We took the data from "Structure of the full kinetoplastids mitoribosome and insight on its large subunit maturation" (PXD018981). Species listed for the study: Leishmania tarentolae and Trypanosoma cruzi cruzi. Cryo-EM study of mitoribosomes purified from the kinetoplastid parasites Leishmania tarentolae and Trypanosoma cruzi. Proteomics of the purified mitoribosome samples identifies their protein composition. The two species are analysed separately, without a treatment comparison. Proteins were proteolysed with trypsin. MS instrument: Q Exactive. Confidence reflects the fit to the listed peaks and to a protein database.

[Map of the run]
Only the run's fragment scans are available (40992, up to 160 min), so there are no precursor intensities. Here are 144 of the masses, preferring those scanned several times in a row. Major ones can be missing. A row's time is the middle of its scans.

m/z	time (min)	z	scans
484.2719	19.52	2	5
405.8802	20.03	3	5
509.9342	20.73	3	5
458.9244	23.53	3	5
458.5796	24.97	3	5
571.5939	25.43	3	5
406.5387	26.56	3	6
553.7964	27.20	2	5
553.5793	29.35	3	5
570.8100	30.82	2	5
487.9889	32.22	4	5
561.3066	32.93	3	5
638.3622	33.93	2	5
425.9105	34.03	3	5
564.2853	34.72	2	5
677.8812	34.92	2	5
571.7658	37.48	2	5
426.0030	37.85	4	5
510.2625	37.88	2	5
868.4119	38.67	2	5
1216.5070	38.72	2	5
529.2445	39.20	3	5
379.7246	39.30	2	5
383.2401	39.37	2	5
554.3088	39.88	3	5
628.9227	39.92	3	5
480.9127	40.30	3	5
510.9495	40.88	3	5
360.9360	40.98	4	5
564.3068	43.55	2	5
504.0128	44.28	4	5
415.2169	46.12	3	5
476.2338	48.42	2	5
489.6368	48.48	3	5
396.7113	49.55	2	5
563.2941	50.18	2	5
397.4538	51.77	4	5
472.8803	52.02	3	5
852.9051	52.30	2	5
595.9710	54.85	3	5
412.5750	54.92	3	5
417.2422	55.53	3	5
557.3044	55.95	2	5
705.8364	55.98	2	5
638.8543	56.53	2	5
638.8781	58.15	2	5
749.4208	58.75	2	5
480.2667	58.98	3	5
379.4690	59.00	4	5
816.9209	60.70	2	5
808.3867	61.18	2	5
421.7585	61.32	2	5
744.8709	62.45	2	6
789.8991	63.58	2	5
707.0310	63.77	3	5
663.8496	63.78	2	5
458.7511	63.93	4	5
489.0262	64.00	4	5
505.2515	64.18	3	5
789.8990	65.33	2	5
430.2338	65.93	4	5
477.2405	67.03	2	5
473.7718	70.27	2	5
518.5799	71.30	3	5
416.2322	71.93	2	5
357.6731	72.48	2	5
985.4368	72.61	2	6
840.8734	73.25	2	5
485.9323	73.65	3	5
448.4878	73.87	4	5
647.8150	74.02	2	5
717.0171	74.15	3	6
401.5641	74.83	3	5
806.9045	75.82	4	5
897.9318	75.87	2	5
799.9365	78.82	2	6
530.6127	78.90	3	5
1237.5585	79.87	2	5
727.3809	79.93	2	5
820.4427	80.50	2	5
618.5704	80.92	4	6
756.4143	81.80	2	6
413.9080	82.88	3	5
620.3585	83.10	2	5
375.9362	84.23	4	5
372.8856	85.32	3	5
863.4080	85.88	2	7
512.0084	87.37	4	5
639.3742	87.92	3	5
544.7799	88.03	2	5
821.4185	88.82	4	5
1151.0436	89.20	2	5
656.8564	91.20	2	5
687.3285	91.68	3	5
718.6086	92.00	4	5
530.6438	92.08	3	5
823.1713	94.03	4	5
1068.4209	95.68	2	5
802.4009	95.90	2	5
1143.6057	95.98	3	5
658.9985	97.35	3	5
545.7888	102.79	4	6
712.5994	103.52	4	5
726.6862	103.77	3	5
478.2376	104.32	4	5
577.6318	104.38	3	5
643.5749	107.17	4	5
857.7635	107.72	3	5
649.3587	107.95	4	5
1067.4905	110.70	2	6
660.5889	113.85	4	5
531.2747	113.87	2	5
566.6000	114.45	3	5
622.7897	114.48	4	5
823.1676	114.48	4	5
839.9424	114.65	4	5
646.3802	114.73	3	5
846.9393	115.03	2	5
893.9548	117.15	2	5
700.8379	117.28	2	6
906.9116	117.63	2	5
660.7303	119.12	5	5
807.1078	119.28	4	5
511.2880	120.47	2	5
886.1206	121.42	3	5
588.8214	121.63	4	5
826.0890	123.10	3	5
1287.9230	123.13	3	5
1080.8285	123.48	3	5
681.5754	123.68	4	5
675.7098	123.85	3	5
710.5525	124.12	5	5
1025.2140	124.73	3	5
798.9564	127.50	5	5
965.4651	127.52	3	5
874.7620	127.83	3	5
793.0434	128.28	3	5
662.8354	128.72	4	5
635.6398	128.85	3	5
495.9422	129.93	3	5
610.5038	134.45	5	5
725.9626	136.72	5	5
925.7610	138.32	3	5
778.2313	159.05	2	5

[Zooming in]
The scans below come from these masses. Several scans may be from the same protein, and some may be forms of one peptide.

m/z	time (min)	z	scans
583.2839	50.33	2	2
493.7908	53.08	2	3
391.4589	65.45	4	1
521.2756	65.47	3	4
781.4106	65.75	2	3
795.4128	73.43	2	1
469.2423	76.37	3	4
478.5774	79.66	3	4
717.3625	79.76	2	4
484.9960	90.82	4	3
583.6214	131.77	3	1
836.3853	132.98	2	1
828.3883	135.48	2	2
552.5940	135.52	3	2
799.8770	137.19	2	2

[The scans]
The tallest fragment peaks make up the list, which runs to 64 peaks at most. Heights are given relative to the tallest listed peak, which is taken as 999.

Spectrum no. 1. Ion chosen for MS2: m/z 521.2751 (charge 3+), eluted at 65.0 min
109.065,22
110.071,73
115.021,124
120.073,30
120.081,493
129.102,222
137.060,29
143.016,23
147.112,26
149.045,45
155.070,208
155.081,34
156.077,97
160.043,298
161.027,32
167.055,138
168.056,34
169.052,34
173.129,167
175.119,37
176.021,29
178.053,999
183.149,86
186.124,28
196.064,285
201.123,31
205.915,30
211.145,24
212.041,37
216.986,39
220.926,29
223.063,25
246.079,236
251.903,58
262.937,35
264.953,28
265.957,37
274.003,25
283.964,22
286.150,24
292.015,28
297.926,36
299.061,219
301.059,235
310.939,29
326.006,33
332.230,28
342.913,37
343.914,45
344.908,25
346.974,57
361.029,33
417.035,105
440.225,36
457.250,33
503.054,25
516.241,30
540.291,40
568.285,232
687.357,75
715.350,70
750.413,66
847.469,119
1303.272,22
Fragment assignments: [(120.081, "imm F"), (129.102, "y1-H2O"), (147.112, "y1"), (286.150, "b2"), (332.230, "y3"), (440.225, "b4"), (540.291, "a5"), (568.285, "b5"), (687.357, "a6"), (715.350, "b6"), (750.413, "y7"), (847.469, "y8")]
Likeliest peptide: REPGQFPGFVDGKK 0.99
Protein: Ribosomal protein S9 (LtaPh_2314400, A0A640KID9)

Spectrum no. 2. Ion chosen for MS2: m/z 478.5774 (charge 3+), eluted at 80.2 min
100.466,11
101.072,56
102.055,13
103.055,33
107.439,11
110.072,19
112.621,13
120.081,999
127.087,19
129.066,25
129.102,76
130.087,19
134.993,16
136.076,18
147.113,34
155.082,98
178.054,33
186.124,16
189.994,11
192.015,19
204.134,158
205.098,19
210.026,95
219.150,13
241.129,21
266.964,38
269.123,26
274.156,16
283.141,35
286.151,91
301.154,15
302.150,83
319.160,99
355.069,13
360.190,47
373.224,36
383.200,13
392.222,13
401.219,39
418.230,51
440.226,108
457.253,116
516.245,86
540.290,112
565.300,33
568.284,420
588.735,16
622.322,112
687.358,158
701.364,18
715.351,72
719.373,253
Compared with scan 1, this peptide measures about 128.09 Da lighter. Shared peaks include that scan's b2, b4, b5, b6 and y1. Moved by the same mass: that scan's y3 to 204.134 (y2 here), y7 to 622.322 (y6 here), y8 to 719.373 (y7 here).
Fragment assignments: [(101.072, "imm Q"), (102.055, "imm E"), (120.081, "imm F"), (127.087, "int. PG-CO"), (129.102, "y1-H2O"), (130.087, "y1-NH3"), (147.113, "y1"), (155.082, "int. PG"), (186.124, "y2-H2O"), (204.134, "y2"), (205.098, "int. GF"), (269.123, "b2-NH3"), (283.141, "int. PGQ"), (286.151, "b2"), (301.154, "y3-H2O"), (302.150, "int. FPG"), (319.160, "y3"), (360.190, "y7²⁺"), (383.200, "b3"), (401.219, "int. PGFV"), (418.230, "y4"), (440.226, "b4"), (516.245, "int. PGFVD"), (540.290, "a5"), (565.300, "y5"), (568.284, "b5"), (622.322, "y6"), (687.358, "a6"), (701.364, "y7-H2O"), (715.351, "b6"), (719.373, "y7")]
Likeliest peptide: REPGQFPGFVDGK 0.99
Protein: Ribosomal protein S9 (LtaPh_2314400, A0A640KID9)

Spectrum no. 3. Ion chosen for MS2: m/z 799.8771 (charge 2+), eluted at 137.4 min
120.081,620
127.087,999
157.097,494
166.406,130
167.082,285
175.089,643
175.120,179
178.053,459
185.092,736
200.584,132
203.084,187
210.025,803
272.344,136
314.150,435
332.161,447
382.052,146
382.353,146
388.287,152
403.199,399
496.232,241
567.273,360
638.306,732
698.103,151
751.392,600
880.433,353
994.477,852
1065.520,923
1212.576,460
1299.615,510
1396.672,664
Fragment assignments: [(120.081, "imm F"), (157.097, "int. PS-CO"), (167.082, "int. PS-H2O"), (175.089, "a2"), (175.120, "y1"), (185.092, "int. PS"), (203.084, "b2"), (314.150, "int. PSF-H2O"), (332.161, "int. PSF"), (403.199, "int. PSFA"), (496.232, "y4"), (567.273, "y5"), (638.306, "y6"), (751.392, "y7"), (880.433, "y8"), (994.477, "y9"), (1065.520, "y10"), (1212.576, "y11"), (1299.615, "y12"), (1396.672, "y13")]
Likeliest peptide: AMPSFANEIAAFACR 0.99
Protein: Ribosomal protein S9 (LtaPh_2314400, A0A640KID9)

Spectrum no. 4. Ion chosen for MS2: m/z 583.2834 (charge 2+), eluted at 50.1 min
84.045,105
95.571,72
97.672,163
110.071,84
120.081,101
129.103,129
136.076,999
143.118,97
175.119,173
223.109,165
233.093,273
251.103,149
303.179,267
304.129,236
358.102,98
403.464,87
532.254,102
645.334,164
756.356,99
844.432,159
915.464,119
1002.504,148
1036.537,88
Fragment assignments: no assignments
Likeliest peptide: none found

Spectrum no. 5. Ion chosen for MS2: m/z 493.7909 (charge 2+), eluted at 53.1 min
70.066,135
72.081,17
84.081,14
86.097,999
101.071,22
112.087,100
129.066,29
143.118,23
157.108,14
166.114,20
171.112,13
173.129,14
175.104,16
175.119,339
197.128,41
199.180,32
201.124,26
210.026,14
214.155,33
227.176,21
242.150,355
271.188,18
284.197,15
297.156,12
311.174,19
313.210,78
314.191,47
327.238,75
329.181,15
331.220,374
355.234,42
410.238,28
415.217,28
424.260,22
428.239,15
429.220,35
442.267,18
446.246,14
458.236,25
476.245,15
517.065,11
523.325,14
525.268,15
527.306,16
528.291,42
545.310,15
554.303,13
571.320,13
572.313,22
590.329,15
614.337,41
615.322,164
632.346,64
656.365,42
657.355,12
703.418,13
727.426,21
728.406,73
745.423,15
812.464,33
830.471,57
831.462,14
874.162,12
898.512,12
Fragment assignments: [(72.081, "imm V"), (86.097, "imm L/I"), (101.071, "a2"), (112.087, "imm R-NH3"), (129.066, "b2"), (143.118, "int. GL-CO"), (157.108, "y1-H2O"), (171.112, "int. GL"), (173.129, "int. LS-CO"), (175.119, "y1"), (199.180, "int. LL-CO"), (201.124, "int. LS"), (214.155, "a3"), (227.176, "int. LL"), (242.150, "b3"), (284.197, "int. GLL"), (313.210, "y2-H2O"), (314.191, "y2-NH3"), (327.238, "a4"), (331.220, "y2"), (355.234, "b4"), (415.217, "int. LSVD"), (424.260, "b5-H2O"), (428.239, "y3-H2O"), (429.220, "y3-NH3"), (442.267, "b5"), (446.246, "y3"), (458.236, "int. SVDR"), (523.325, "b6-H2O"), (527.306, "y4-H2O"), (528.291, "y4-NH3"), (545.310, "y4"), (614.337, "y5-H2O"), (615.322, "y5-NH3"), (632.346, "y5"), (656.365, "b7"), (727.426, "y6-H2O"), (728.406, "y6-NH3"), (745.423, "y6"), (812.464, "b8"), (898.512, "y8-NH3")]
Likeliest peptide: AGLLSVDRR 0.99
Protein: Ribosomal protein S9 (LtaPh_2314400, A0A640KID9)

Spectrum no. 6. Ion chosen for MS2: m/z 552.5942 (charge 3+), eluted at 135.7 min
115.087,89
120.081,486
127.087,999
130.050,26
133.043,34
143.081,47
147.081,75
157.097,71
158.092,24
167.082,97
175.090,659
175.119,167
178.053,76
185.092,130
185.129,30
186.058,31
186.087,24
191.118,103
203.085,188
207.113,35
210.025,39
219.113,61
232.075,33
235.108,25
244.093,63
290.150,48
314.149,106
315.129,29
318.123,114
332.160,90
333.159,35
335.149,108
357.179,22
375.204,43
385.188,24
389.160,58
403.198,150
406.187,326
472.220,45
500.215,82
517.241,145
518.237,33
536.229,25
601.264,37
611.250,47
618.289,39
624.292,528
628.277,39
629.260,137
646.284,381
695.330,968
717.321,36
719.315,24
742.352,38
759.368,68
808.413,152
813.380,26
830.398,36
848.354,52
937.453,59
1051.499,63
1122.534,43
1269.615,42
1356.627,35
Against scan 3, this peptide measures about 57.02 Da heavier. Shared peaks include scan 3's b2 and y1. Shifted by that mass: scan 3's y5 to 624.292, y6 to 695.330, y7 to 808.413, y8 to 937.453, y9 to 1051.499.
Fragment assignments: [(115.087, "int. AA-CO"), (120.081, "imm F"), (133.043, "imm C(cam)"), (143.081, "int. AA"), (157.097, "int. PS-CO"), (158.092, "y1-NH3"), (167.082, "int. PS-H2O"), (175.090, "a2"), (175.119, "y1"), (185.092, "int. PS"), (185.129, "int. IA"), (186.087, "int. AN"), (191.118, "int. FA-CO"), (203.085, "b2"), (207.113, "int. SF-CO"), (219.113, "int. FA"), (232.075, "int. AC[+57.0215]"), (235.108, "int. SF"), (244.093, "int. NE"), (290.150, "int. AAF"), (314.149, "int. PSF-H2O"), (315.129, "int. ANE"), (318.123, "y2-NH3"), (332.160, "int. PSF"), (335.149, "y2"), (357.179, "int. NEI"), (389.160, "y3-NH3"), (403.198, "int. PSFA"), (406.187, "y3"), (517.241, "int. PSFAN"), (536.229, "y4-NH3"), (624.292, "y5"), (646.284, "int. PSFANE"), (695.330, "y6"), (719.315, "b7"), (808.413, "y7"), (848.354, "b8"), (937.453, "y8"), (1051.499, "y9"), (1122.534, "y10"), (1269.615, "y11"), (1356.627, "y12")]
Likeliest peptide: AMPSFANEIAAFAC[+57.0215]R 0.99
Protein: Ribosomal protein S9 (LtaPh_2314400, A0A640KID9)

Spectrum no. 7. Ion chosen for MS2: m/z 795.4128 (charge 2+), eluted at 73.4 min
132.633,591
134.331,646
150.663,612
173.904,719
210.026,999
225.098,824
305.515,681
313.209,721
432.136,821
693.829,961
Fragment assignments: no assignments
Likeliest peptide: no reliable match

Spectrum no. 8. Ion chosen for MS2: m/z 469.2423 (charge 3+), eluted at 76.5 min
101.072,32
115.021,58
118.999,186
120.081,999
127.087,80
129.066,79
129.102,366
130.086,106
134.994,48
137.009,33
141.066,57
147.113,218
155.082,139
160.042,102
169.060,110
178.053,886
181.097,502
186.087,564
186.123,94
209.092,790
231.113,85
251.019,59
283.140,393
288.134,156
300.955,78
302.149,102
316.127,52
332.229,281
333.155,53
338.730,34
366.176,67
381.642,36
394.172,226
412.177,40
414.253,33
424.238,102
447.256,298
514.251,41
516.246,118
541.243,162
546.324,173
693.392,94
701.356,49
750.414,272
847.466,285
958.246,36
Compared with scan 1, this peptide measures about 156.10 Da lighter. Recurring here: scan 1's y1, y3, y7 and y8.
Fragment assignments: [(101.072, "imm Q"), (120.081, "imm F"), (127.087, "int. PG-CO"), (129.102, "y1-H2O"), (130.086, "y1-NH3"), (147.113, "y1"), (155.082, "int. PG"), (186.087, "int. GQ"), (186.123, "int. GK"), (209.092, "b2-H2O"), (283.140, "int. PGQ"), (302.149, "int. FPG"), (332.229, "y3"), (333.155, "int. GQF"), (394.172, "b4-H2O"), (424.238, "y8²⁺"), (447.256, "y4"), (516.246, "int. PGFVD"), (541.243, "b5-H2O"), (546.324, "y5"), (693.392, "y6"), (750.414, "y7"), (847.466, "y8")]
Likeliest peptide: EPGQFPGFVDGKK 0.99
Protein: Ribosomal protein S9 (LtaPh_2314400, A0A640KID9)

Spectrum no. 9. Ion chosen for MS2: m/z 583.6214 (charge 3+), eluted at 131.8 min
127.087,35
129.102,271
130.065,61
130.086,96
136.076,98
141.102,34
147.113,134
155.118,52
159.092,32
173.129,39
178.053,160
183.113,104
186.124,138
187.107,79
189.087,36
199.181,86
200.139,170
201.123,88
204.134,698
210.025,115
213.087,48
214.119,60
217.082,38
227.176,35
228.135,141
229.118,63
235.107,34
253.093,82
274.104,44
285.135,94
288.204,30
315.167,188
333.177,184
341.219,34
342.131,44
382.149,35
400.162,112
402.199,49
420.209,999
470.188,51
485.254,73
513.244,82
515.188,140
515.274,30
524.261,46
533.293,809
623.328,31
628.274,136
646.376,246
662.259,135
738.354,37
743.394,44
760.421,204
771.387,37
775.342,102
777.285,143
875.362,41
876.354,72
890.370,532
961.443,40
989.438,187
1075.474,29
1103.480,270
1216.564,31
Fragment assignments: [(129.102, "y1-H2O"), (130.086, "y1-NH3"), (147.113, "y1"), (186.124, "y2-H2O"), (187.107, "y2-NH3"), (189.087, "int. SE-CO"), (199.181, "int. II-CO"), (200.139, "int. NI-CO"), (201.123, "a2"), (204.134, "y2"), (214.119, "int. VN"), (217.082, "int. SE"), (227.176, "int. II"), (228.135, "int. NI"), (229.118, "b2"), (253.093, "int. HD"), (274.104, "int. SEG"), (285.135, "int. FH"), (315.167, "y3-H2O"), (333.177, "y3"), (341.219, "int. NII"), (400.162, "int. DFH"), (402.199, "y4-H2O"), (420.209, "y4"), (485.254, "a4"), (513.244, "b4"), (515.188, "int. DFHD"), (533.293, "y5"), (628.274, "b5"), (646.376, "y6"), (743.394, "y7-NH3"), (760.421, "y7"), (775.342, "b6"), (890.370, "b7"), (961.443, "a8"), (989.438, "b8"), (1103.480, "b9"), (1216.564, "b10")]
Likeliest peptide: LDFHDFDVNIISEGK 0.99
Protein: Ribosomal protein S9 (LtaPh_2314400, A0A640KID9)

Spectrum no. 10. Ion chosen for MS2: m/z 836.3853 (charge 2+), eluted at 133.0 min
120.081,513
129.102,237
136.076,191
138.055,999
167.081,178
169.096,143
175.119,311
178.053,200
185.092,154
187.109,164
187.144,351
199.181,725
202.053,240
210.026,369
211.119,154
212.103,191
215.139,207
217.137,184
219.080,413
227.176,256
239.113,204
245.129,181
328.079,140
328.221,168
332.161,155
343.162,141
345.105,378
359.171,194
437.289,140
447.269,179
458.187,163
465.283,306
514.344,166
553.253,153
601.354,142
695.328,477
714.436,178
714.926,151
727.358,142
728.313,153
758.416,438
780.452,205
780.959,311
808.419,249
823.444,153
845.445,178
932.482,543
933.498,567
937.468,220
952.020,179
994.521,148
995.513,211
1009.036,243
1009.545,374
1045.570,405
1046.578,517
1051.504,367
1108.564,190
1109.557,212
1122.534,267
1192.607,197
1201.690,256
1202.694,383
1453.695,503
Relative to scan 6, this peptide measures about 16.00 Da heavier. The peaks in common include that scan's y1, y6, y7, y8, y9 and y10. Shifted by that mass: scan 6's b2 to 219.080.
Fragment assignments: [(120.081, "imm F"), (175.119, "y1"), (219.080, "b2"), (332.161, "int. PSF"), (553.253, "y4"), (695.328, "y6"), (727.358, "y13²⁺"), (808.419, "y7"), (937.468, "y8"), (1051.504, "y9"), (1122.534, "y10"), (1453.695, "y13")]
Likeliest peptide: AM[+15.9949]PSFANEIAAFAC[+57.0215]R 0.99
Protein: Ribosomal protein S9 (LtaPh_2314400, A0A640KID9)

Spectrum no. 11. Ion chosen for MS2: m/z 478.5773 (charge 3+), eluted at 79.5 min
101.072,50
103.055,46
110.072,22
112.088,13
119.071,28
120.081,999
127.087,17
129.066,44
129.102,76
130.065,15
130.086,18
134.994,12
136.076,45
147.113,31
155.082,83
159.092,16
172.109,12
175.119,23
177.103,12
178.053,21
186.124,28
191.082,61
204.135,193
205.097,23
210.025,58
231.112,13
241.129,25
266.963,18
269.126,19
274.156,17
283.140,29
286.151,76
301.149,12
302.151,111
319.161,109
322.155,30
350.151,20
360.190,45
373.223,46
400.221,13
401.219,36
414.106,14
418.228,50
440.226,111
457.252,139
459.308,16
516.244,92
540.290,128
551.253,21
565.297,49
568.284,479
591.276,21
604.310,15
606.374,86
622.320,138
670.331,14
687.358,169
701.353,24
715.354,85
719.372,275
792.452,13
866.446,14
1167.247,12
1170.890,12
Same precursor as scan 2. The peaks in common include scan 2's y1, y2, y3, y4, y5, y6, y7 and y7²⁺.
Fragment assignments: [(101.072, "imm Q"), (112.088, "imm R-NH3"), (120.081, "imm F"), (127.087, "int. PG-CO"), (129.102, "y1-H2O"), (130.086, "y1-NH3"), (147.113, "y1"), (155.082, "int. PG"), (177.103, "int. GF-CO"), (186.124, "y2-H2O"), (204.135, "y2"), (205.097, "int. GF"), (269.126, "b2-NH3"), (283.140, "int. PGQ"), (286.151, "b2"), (301.149, "y3-H2O"), (302.151, "int. FPG"), (319.161, "y3"), (360.190, "y7²⁺"), (400.221, "y4-H2O"), (401.219, "int. PGFV"), (418.228, "y4"), (440.226, "b4"), (516.244, "int. PGFVD"), (540.290, "a5"), (551.253, "b5-NH3"), (565.297, "y5"), (568.284, "b5"), (604.310, "y6-H2O"), (622.320, "y6"), (687.358, "a6"), (715.354, "b6"), (719.372, "y7"), (866.446, "y8")]
Likeliest peptide: REPGQFPGFVDGK 0.99
Protein: Ribosomal protein S9 (LtaPh_2314400, A0A640KID9)

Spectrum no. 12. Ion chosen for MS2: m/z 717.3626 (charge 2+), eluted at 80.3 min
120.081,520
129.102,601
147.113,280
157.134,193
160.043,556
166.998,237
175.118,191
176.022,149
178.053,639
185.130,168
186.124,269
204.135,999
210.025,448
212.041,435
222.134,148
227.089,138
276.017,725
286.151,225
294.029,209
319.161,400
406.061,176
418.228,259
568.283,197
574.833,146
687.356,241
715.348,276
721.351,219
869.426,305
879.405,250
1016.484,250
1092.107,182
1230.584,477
The same neutral mass as scan 2, at another charge and at about the same time. The peaks in common include scan 2's b2, b5, b6, y1, y2, y3 and y4.
Fragment assignments: [(120.081, "imm F"), (129.102, "y1-H2O"), (147.113, "y1"), (186.124, "y2-H2O"), (204.135, "y2"), (286.151, "b2"), (319.161, "y3"), (418.228, "y4"), (568.283, "b5"), (687.356, "a6"), (715.348, "b6"), (869.426, "b8"), (1016.484, "b9"), (1230.584, "b11")]
Likeliest peptide: REPGQFPGFVDGK 0.99
Protein: Ribosomal protein S9 (LtaPh_2314400, A0A640KID9)

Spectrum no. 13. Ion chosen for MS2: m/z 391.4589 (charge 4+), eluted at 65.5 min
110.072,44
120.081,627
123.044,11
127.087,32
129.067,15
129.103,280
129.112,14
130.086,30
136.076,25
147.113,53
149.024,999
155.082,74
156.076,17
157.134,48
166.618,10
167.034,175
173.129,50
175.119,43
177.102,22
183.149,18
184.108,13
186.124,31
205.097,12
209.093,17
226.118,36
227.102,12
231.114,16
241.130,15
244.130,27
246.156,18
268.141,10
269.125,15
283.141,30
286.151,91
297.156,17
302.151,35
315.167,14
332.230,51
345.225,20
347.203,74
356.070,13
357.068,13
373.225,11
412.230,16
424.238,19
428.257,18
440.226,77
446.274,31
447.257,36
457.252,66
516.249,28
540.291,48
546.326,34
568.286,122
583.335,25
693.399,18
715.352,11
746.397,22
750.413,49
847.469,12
Fragment assignments: [(120.081, "imm F"), (129.103, "y1-H2O"), (129.112, "a1"), (130.086, "y1-NH3"), (147.113, "y1"), (166.618, "y3²⁺"), (268.141, "b2-H2O"), (269.125, "b2-NH3"), (283.141, "int. PGQ"), (286.151, "b2"), (302.151, "int. FPG"), (332.230, "y3"), (347.203, "y6²⁺"), (412.230, "a4"), (424.238, "y8²⁺"), (440.226, "b4"), (447.257, "y4"), (516.249, "int. PGFVD"), (540.291, "a5"), (546.326, "y5"), (568.286, "b5"), (693.399, "y6"), (715.352, "b6"), (750.413, "y7"), (847.469, "y8")]
Likeliest peptide: REPGQFPGFVDGKK selected as M+1 0.99
Protein: Ribosomal protein S9 (LtaPh_2314400, A0A640KID9)

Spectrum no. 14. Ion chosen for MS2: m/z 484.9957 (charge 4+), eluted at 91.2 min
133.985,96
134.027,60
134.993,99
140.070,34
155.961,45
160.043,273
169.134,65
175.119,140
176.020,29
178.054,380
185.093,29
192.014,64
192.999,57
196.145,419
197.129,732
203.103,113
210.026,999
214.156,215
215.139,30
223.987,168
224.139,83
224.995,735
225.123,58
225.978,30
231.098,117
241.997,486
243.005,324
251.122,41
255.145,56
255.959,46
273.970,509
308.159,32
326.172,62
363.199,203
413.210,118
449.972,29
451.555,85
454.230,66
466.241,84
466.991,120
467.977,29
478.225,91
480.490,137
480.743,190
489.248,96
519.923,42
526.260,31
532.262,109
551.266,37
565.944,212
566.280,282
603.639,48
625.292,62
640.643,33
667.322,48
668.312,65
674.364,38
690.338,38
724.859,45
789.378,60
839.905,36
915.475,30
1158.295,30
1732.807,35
Fragment assignments: no assignments
Likeliest peptide: unassigned

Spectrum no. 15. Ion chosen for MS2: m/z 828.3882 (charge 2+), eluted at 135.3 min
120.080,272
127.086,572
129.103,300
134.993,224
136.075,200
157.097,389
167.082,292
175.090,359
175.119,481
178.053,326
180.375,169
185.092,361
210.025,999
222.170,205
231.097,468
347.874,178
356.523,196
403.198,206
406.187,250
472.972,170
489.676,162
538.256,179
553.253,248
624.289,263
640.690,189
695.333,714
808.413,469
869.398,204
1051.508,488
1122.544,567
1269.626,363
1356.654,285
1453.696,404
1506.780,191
The same neutral mass as scan 6, at another charge and at about the same time. The peaks in common include scan 6's y3, y5, y6, y7, y9, y10, y11 and y12.
Fragment assignments: [(120.080, "imm F"), (157.097, "int. PS-CO"), (167.082, "int. PS-H2O"), (175.090, "a2"), (175.119, "y1"), (185.092, "int. PS"), (403.198, "int. PSFA"), (406.187, "y3"), (553.253, "y4"), (624.289, "y5"), (695.333, "y6"), (808.413, "y7"), (1051.508, "y9"), (1122.544, "y10"), (1269.626, "y11"), (1356.654, "y12"), (1453.696, "y13")]
Likeliest peptide: AMPSFANEIAAFAC[+57.0215]R 0.99
Protein: Ribosomal protein S9 (LtaPh_2314400, A0A640KID9)

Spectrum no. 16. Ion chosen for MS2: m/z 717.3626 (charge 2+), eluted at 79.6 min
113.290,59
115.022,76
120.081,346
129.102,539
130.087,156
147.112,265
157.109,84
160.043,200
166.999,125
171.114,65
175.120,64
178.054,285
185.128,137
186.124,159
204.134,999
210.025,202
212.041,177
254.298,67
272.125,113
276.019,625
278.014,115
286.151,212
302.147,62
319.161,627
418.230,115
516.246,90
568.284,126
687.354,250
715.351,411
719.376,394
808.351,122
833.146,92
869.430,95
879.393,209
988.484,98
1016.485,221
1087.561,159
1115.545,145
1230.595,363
Same precursor as scan 12. The peaks in common include that scan's b6, b8, b9, b11, y1, y2, y3 and y4.
Fragment assignments: [(120.081, "imm F"), (129.102, "y1-H2O"), (130.087, "y1-NH3"), (147.112, "y1"), (186.124, "y2-H2O"), (204.134, "y2"), (272.125, "int. VDG"), (286.151, "b2"), (319.161, "y3"), (418.230, "y4"), (516.246, "int. PGFVD"), (568.284, "b5"), (687.354, "a6"), (715.351, "b6"), (719.376, "y7"), (869.430, "b8"), (1016.485, "b9"), (1230.595, "b11")]
Likeliest peptide: REPGQFPGFVDGK 0.99
Protein: Ribosomal protein S9 (LtaPh_2314400, A0A640KID9)

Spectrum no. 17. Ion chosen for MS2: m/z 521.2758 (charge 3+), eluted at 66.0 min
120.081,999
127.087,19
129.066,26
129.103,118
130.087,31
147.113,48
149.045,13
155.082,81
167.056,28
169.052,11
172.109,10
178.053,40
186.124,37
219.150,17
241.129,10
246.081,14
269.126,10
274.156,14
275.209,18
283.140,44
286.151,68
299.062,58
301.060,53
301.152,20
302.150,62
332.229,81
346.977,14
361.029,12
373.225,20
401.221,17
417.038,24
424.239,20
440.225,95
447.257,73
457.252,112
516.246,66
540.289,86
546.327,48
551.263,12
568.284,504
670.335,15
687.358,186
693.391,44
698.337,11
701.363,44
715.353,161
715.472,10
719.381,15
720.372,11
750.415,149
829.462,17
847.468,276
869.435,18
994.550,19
Same precursor as scan 1. Recurring here: that scan's b2, b4, b5, b6, y1, y3, y7 and y8.
Fragment assignments: [(120.081, "imm F"), (127.087, "int. PG-CO"), (129.103, "y1-H2O"), (130.087, "y1-NH3"), (147.113, "y1"), (155.082, "int. PG"), (186.124, "int. GK"), (269.126, "b2-NH3"), (275.209, "y2"), (283.140, "int. PGQ"), (286.151, "b2"), (301.152, "int. DGK"), (302.150, "int. FPG"), (332.229, "y3"), (401.221, "int. PGFV"), (424.239, "y8²⁺"), (440.225, "b4"), (447.257, "y4"), (516.246, "int. PGFVD"), (540.289, "a5"), (546.327, "y5"), (551.263, "b5-NH3"), (568.284, "b5"), (687.358, "a6"), (693.391, "y6"), (715.353, "b6"), (750.415, "y7"), (829.462, "y8-H2O"), (847.468, "y8"), (869.435, "b8")]
Likeliest peptide: REPGQFPGFVDGKK 0.99
Protein: Ribosomal protein S9 (LtaPh_2314400, A0A640KID9)

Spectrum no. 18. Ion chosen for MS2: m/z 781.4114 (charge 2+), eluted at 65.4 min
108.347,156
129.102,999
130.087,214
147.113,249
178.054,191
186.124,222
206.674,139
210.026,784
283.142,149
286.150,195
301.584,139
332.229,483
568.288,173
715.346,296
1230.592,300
Same neutral mass as scan 17, at another charge. Recurring here: that scan's b2, b5, b6, y1 and y3.
Fragment assignments: [(129.102, "y1-H2O"), (130.087, "y1-NH3"), (147.113, "y1"), (186.124, "int. GK"), (283.142, "int. PGQ"), (286.150, "b2"), (332.229, "y3"), (568.288, "b5"), (715.346, "b6"), (1230.592, "b11")]
Likeliest peptide: REPGQFPGFVDGKK 0.90
Protein: Ribosomal protein S9 (LtaPh_2314400, A0A640KID9)

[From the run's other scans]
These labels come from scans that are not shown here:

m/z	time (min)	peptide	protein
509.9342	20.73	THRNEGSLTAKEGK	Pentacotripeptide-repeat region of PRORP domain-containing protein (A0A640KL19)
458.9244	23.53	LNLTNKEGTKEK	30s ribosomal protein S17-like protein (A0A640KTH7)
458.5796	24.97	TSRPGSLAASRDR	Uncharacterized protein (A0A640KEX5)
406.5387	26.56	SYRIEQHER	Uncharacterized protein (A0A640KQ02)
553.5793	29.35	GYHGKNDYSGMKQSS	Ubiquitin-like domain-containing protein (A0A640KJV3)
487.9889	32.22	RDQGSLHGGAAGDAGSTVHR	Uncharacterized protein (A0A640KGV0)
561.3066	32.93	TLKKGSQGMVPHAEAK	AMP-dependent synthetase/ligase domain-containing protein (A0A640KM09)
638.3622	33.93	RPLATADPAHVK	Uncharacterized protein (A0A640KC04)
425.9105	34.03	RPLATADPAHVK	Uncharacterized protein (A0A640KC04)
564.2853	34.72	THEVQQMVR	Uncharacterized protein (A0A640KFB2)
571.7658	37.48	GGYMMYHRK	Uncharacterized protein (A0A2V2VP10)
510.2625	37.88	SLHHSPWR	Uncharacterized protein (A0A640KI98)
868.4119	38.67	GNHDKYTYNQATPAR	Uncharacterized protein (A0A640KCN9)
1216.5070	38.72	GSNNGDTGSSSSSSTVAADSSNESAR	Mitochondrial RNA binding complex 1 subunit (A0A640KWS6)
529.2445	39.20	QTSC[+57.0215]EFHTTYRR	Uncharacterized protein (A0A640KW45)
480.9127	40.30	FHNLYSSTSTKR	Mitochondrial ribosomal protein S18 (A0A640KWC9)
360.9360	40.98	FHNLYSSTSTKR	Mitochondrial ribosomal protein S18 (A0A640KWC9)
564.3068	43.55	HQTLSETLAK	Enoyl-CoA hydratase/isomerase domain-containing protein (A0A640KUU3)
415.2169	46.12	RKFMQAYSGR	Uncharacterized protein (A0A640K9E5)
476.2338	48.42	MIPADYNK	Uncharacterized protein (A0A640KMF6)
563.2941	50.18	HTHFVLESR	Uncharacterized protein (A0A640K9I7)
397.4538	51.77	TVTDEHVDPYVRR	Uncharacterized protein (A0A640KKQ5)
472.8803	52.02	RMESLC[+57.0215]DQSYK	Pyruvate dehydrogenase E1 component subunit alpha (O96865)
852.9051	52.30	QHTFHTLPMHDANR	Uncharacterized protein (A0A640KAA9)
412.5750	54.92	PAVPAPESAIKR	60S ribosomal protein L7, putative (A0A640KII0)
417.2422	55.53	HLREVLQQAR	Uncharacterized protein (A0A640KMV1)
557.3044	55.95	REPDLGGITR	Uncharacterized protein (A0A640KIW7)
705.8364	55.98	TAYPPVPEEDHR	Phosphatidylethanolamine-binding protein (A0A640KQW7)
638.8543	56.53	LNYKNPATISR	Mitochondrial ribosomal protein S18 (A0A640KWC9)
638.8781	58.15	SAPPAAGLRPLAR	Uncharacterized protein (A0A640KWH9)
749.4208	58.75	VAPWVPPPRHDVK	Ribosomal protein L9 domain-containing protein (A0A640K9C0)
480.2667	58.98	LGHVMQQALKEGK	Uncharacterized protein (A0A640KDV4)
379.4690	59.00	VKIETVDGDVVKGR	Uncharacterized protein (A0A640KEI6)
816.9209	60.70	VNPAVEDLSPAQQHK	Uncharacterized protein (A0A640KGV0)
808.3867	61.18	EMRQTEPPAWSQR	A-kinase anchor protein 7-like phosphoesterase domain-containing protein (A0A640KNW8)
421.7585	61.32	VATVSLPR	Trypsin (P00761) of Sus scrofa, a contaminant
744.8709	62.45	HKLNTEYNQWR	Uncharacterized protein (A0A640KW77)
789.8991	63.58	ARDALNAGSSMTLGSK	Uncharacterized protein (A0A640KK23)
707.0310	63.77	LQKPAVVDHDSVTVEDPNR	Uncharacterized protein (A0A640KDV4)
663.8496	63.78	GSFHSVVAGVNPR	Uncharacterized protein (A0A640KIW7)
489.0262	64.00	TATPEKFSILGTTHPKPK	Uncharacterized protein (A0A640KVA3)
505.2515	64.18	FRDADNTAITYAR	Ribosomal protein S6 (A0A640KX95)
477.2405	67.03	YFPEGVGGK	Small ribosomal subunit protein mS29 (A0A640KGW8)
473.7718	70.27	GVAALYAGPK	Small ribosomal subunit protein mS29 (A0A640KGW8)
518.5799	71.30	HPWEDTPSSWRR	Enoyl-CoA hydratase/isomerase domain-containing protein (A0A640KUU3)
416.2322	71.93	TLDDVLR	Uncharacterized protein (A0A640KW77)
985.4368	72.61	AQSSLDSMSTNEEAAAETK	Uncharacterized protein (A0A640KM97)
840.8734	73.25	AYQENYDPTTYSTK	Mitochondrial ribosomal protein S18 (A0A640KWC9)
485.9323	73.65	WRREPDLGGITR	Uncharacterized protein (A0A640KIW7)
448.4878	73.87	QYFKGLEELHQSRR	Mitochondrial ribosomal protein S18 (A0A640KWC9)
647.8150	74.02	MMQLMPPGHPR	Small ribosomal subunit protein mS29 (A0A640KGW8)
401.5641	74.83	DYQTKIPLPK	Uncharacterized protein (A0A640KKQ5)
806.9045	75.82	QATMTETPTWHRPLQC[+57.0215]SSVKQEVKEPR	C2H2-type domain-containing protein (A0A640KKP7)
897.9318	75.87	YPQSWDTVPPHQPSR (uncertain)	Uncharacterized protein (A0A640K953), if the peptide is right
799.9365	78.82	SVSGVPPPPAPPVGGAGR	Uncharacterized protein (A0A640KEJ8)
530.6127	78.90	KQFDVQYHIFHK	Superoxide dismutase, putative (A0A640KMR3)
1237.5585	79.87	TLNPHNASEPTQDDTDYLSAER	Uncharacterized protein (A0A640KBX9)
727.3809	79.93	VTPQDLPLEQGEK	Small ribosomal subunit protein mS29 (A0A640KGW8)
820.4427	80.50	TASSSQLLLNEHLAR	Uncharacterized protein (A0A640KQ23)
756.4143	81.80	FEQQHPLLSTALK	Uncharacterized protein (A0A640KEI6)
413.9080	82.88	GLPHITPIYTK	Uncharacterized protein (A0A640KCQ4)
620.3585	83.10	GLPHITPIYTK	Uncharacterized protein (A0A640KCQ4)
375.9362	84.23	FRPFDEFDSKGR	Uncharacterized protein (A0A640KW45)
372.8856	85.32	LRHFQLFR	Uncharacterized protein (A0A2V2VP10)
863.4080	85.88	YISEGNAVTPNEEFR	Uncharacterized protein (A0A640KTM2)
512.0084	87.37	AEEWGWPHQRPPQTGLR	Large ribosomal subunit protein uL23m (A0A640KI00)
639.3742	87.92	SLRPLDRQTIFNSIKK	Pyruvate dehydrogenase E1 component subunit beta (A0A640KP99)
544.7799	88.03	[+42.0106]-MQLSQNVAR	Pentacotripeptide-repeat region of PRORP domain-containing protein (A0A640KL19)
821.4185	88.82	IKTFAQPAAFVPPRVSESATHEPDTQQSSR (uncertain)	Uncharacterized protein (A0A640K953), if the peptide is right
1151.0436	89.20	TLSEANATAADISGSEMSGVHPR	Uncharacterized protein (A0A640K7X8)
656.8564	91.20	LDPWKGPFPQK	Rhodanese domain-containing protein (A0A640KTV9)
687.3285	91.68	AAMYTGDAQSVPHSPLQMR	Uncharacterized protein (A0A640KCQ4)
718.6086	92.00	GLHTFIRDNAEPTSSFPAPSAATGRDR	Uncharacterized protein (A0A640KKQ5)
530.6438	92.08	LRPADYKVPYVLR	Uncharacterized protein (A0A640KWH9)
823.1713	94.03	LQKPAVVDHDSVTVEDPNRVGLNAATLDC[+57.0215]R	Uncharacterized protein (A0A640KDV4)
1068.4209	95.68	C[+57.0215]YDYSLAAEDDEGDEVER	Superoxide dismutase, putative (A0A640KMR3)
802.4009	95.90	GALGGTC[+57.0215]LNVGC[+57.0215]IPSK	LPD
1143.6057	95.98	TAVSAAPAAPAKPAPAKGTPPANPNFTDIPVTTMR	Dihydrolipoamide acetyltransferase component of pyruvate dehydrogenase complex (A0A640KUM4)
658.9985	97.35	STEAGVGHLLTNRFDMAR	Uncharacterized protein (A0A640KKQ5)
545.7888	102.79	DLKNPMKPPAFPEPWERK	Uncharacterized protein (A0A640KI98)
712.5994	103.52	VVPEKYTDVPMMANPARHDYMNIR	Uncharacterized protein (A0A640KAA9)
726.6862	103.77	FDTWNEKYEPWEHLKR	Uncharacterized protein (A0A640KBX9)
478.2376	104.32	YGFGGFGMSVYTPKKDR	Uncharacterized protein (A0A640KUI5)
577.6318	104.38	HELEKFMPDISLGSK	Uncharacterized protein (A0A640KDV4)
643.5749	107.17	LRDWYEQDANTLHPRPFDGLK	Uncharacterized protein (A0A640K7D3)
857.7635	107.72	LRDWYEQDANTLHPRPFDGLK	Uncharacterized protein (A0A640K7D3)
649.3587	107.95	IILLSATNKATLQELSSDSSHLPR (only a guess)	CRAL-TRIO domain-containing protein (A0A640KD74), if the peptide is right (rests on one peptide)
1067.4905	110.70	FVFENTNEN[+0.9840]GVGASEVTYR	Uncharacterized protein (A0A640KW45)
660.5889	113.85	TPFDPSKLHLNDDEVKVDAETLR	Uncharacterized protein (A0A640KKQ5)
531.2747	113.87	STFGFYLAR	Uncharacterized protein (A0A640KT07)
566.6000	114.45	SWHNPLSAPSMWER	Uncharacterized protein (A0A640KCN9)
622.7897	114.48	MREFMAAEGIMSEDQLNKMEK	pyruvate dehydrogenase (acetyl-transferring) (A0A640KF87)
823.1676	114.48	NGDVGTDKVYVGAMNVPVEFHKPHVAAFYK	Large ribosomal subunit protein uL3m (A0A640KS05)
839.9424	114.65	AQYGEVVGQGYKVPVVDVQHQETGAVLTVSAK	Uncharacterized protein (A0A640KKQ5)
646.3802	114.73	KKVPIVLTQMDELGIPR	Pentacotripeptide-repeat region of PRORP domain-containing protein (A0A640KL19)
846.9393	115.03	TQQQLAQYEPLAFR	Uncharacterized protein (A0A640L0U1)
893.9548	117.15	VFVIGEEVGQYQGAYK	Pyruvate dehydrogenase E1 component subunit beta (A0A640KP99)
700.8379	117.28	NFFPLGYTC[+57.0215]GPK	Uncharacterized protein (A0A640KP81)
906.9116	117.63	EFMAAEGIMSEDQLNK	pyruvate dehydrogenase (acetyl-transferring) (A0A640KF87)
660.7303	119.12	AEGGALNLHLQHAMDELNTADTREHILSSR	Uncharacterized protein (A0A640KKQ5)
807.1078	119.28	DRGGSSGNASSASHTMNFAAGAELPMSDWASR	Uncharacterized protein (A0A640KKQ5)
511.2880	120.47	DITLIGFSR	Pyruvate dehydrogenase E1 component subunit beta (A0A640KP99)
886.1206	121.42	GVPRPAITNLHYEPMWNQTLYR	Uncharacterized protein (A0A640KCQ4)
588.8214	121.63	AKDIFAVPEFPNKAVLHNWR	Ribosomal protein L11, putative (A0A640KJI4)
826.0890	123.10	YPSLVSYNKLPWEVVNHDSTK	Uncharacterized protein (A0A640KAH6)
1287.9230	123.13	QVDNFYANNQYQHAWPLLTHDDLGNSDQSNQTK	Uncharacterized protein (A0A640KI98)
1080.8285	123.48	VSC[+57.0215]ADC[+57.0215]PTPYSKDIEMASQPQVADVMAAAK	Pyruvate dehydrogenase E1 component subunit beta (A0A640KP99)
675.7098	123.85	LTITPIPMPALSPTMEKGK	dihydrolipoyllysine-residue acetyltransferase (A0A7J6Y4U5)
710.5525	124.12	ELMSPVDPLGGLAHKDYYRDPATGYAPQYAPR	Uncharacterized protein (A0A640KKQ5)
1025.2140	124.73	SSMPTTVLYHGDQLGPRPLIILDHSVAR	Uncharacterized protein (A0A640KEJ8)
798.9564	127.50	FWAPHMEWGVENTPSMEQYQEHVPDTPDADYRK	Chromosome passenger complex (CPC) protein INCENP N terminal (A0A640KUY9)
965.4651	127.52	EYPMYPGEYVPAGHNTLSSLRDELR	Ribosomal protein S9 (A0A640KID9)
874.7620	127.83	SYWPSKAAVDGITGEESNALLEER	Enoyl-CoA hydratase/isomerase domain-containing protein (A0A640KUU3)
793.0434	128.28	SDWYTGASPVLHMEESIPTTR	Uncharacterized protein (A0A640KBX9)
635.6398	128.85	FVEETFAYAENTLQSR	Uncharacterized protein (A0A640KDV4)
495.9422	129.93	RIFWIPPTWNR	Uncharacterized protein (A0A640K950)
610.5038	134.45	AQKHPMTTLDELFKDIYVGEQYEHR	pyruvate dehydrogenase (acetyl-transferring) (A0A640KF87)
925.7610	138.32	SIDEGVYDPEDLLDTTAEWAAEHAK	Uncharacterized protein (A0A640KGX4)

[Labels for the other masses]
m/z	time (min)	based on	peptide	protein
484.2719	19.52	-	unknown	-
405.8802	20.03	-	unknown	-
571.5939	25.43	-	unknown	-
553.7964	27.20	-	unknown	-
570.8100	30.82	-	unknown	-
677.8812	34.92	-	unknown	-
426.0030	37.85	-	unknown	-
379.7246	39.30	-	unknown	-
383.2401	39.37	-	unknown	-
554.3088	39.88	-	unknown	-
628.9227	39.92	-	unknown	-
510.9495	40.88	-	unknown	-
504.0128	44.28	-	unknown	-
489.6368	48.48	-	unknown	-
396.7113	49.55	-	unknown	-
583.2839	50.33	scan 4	unknown	-
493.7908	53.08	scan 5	AGLLSVDRR	Ribosomal protein S9 (A0A640KID9)
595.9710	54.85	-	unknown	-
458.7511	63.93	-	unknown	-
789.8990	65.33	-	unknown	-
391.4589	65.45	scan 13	REPGQFPGFVDGKK selected as M+1	Ribosomal protein S9 (A0A640KID9)
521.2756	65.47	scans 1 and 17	REPGQFPGFVDGKK	Ribosomal protein S9 (A0A640KID9)
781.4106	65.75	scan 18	REPGQFPGFVDGKK	Ribosomal protein S9 (A0A640KID9)
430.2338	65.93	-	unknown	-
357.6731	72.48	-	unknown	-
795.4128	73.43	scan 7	unknown	-
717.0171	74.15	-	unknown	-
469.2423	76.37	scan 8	EPGQFPGFVDGKK	Ribosomal protein S9 (A0A640KID9)
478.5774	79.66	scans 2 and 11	REPGQFPGFVDGK	Ribosomal protein S9 (A0A640KID9)
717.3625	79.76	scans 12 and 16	REPGQFPGFVDGK	Ribosomal protein S9 (A0A640KID9)
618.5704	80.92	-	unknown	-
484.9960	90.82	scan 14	unknown	-
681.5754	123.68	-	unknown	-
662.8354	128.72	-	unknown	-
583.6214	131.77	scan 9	LDFHDFDVNIISEGK	Ribosomal protein S9 (A0A640KID9)
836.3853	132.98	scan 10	AM[+15.9949]PSFANEIAAFAC[+57.0215]R	Ribosomal protein S9 (A0A640KID9)
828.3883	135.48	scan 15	AMPSFANEIAAFAC[+57.0215]R	Ribosomal protein S9 (A0A640KID9)
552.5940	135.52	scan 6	AMPSFANEIAAFAC[+57.0215]R	Ribosomal protein S9 (A0A640KID9)
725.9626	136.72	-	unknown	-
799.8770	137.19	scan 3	AMPSFANEIAAFACR	Ribosomal protein S9 (A0A640KID9)
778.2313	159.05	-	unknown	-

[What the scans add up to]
- Scans 1, 2, 3, 5, 6, 8, 9, 10, 11, 12, 13, 15, 16, 17 and 18: 6 peptides of Ribosomal protein S9 (LtaPh_2314400, A0A640KID9). These scans cover residues 361-390 and 411-433 of its 441 residues.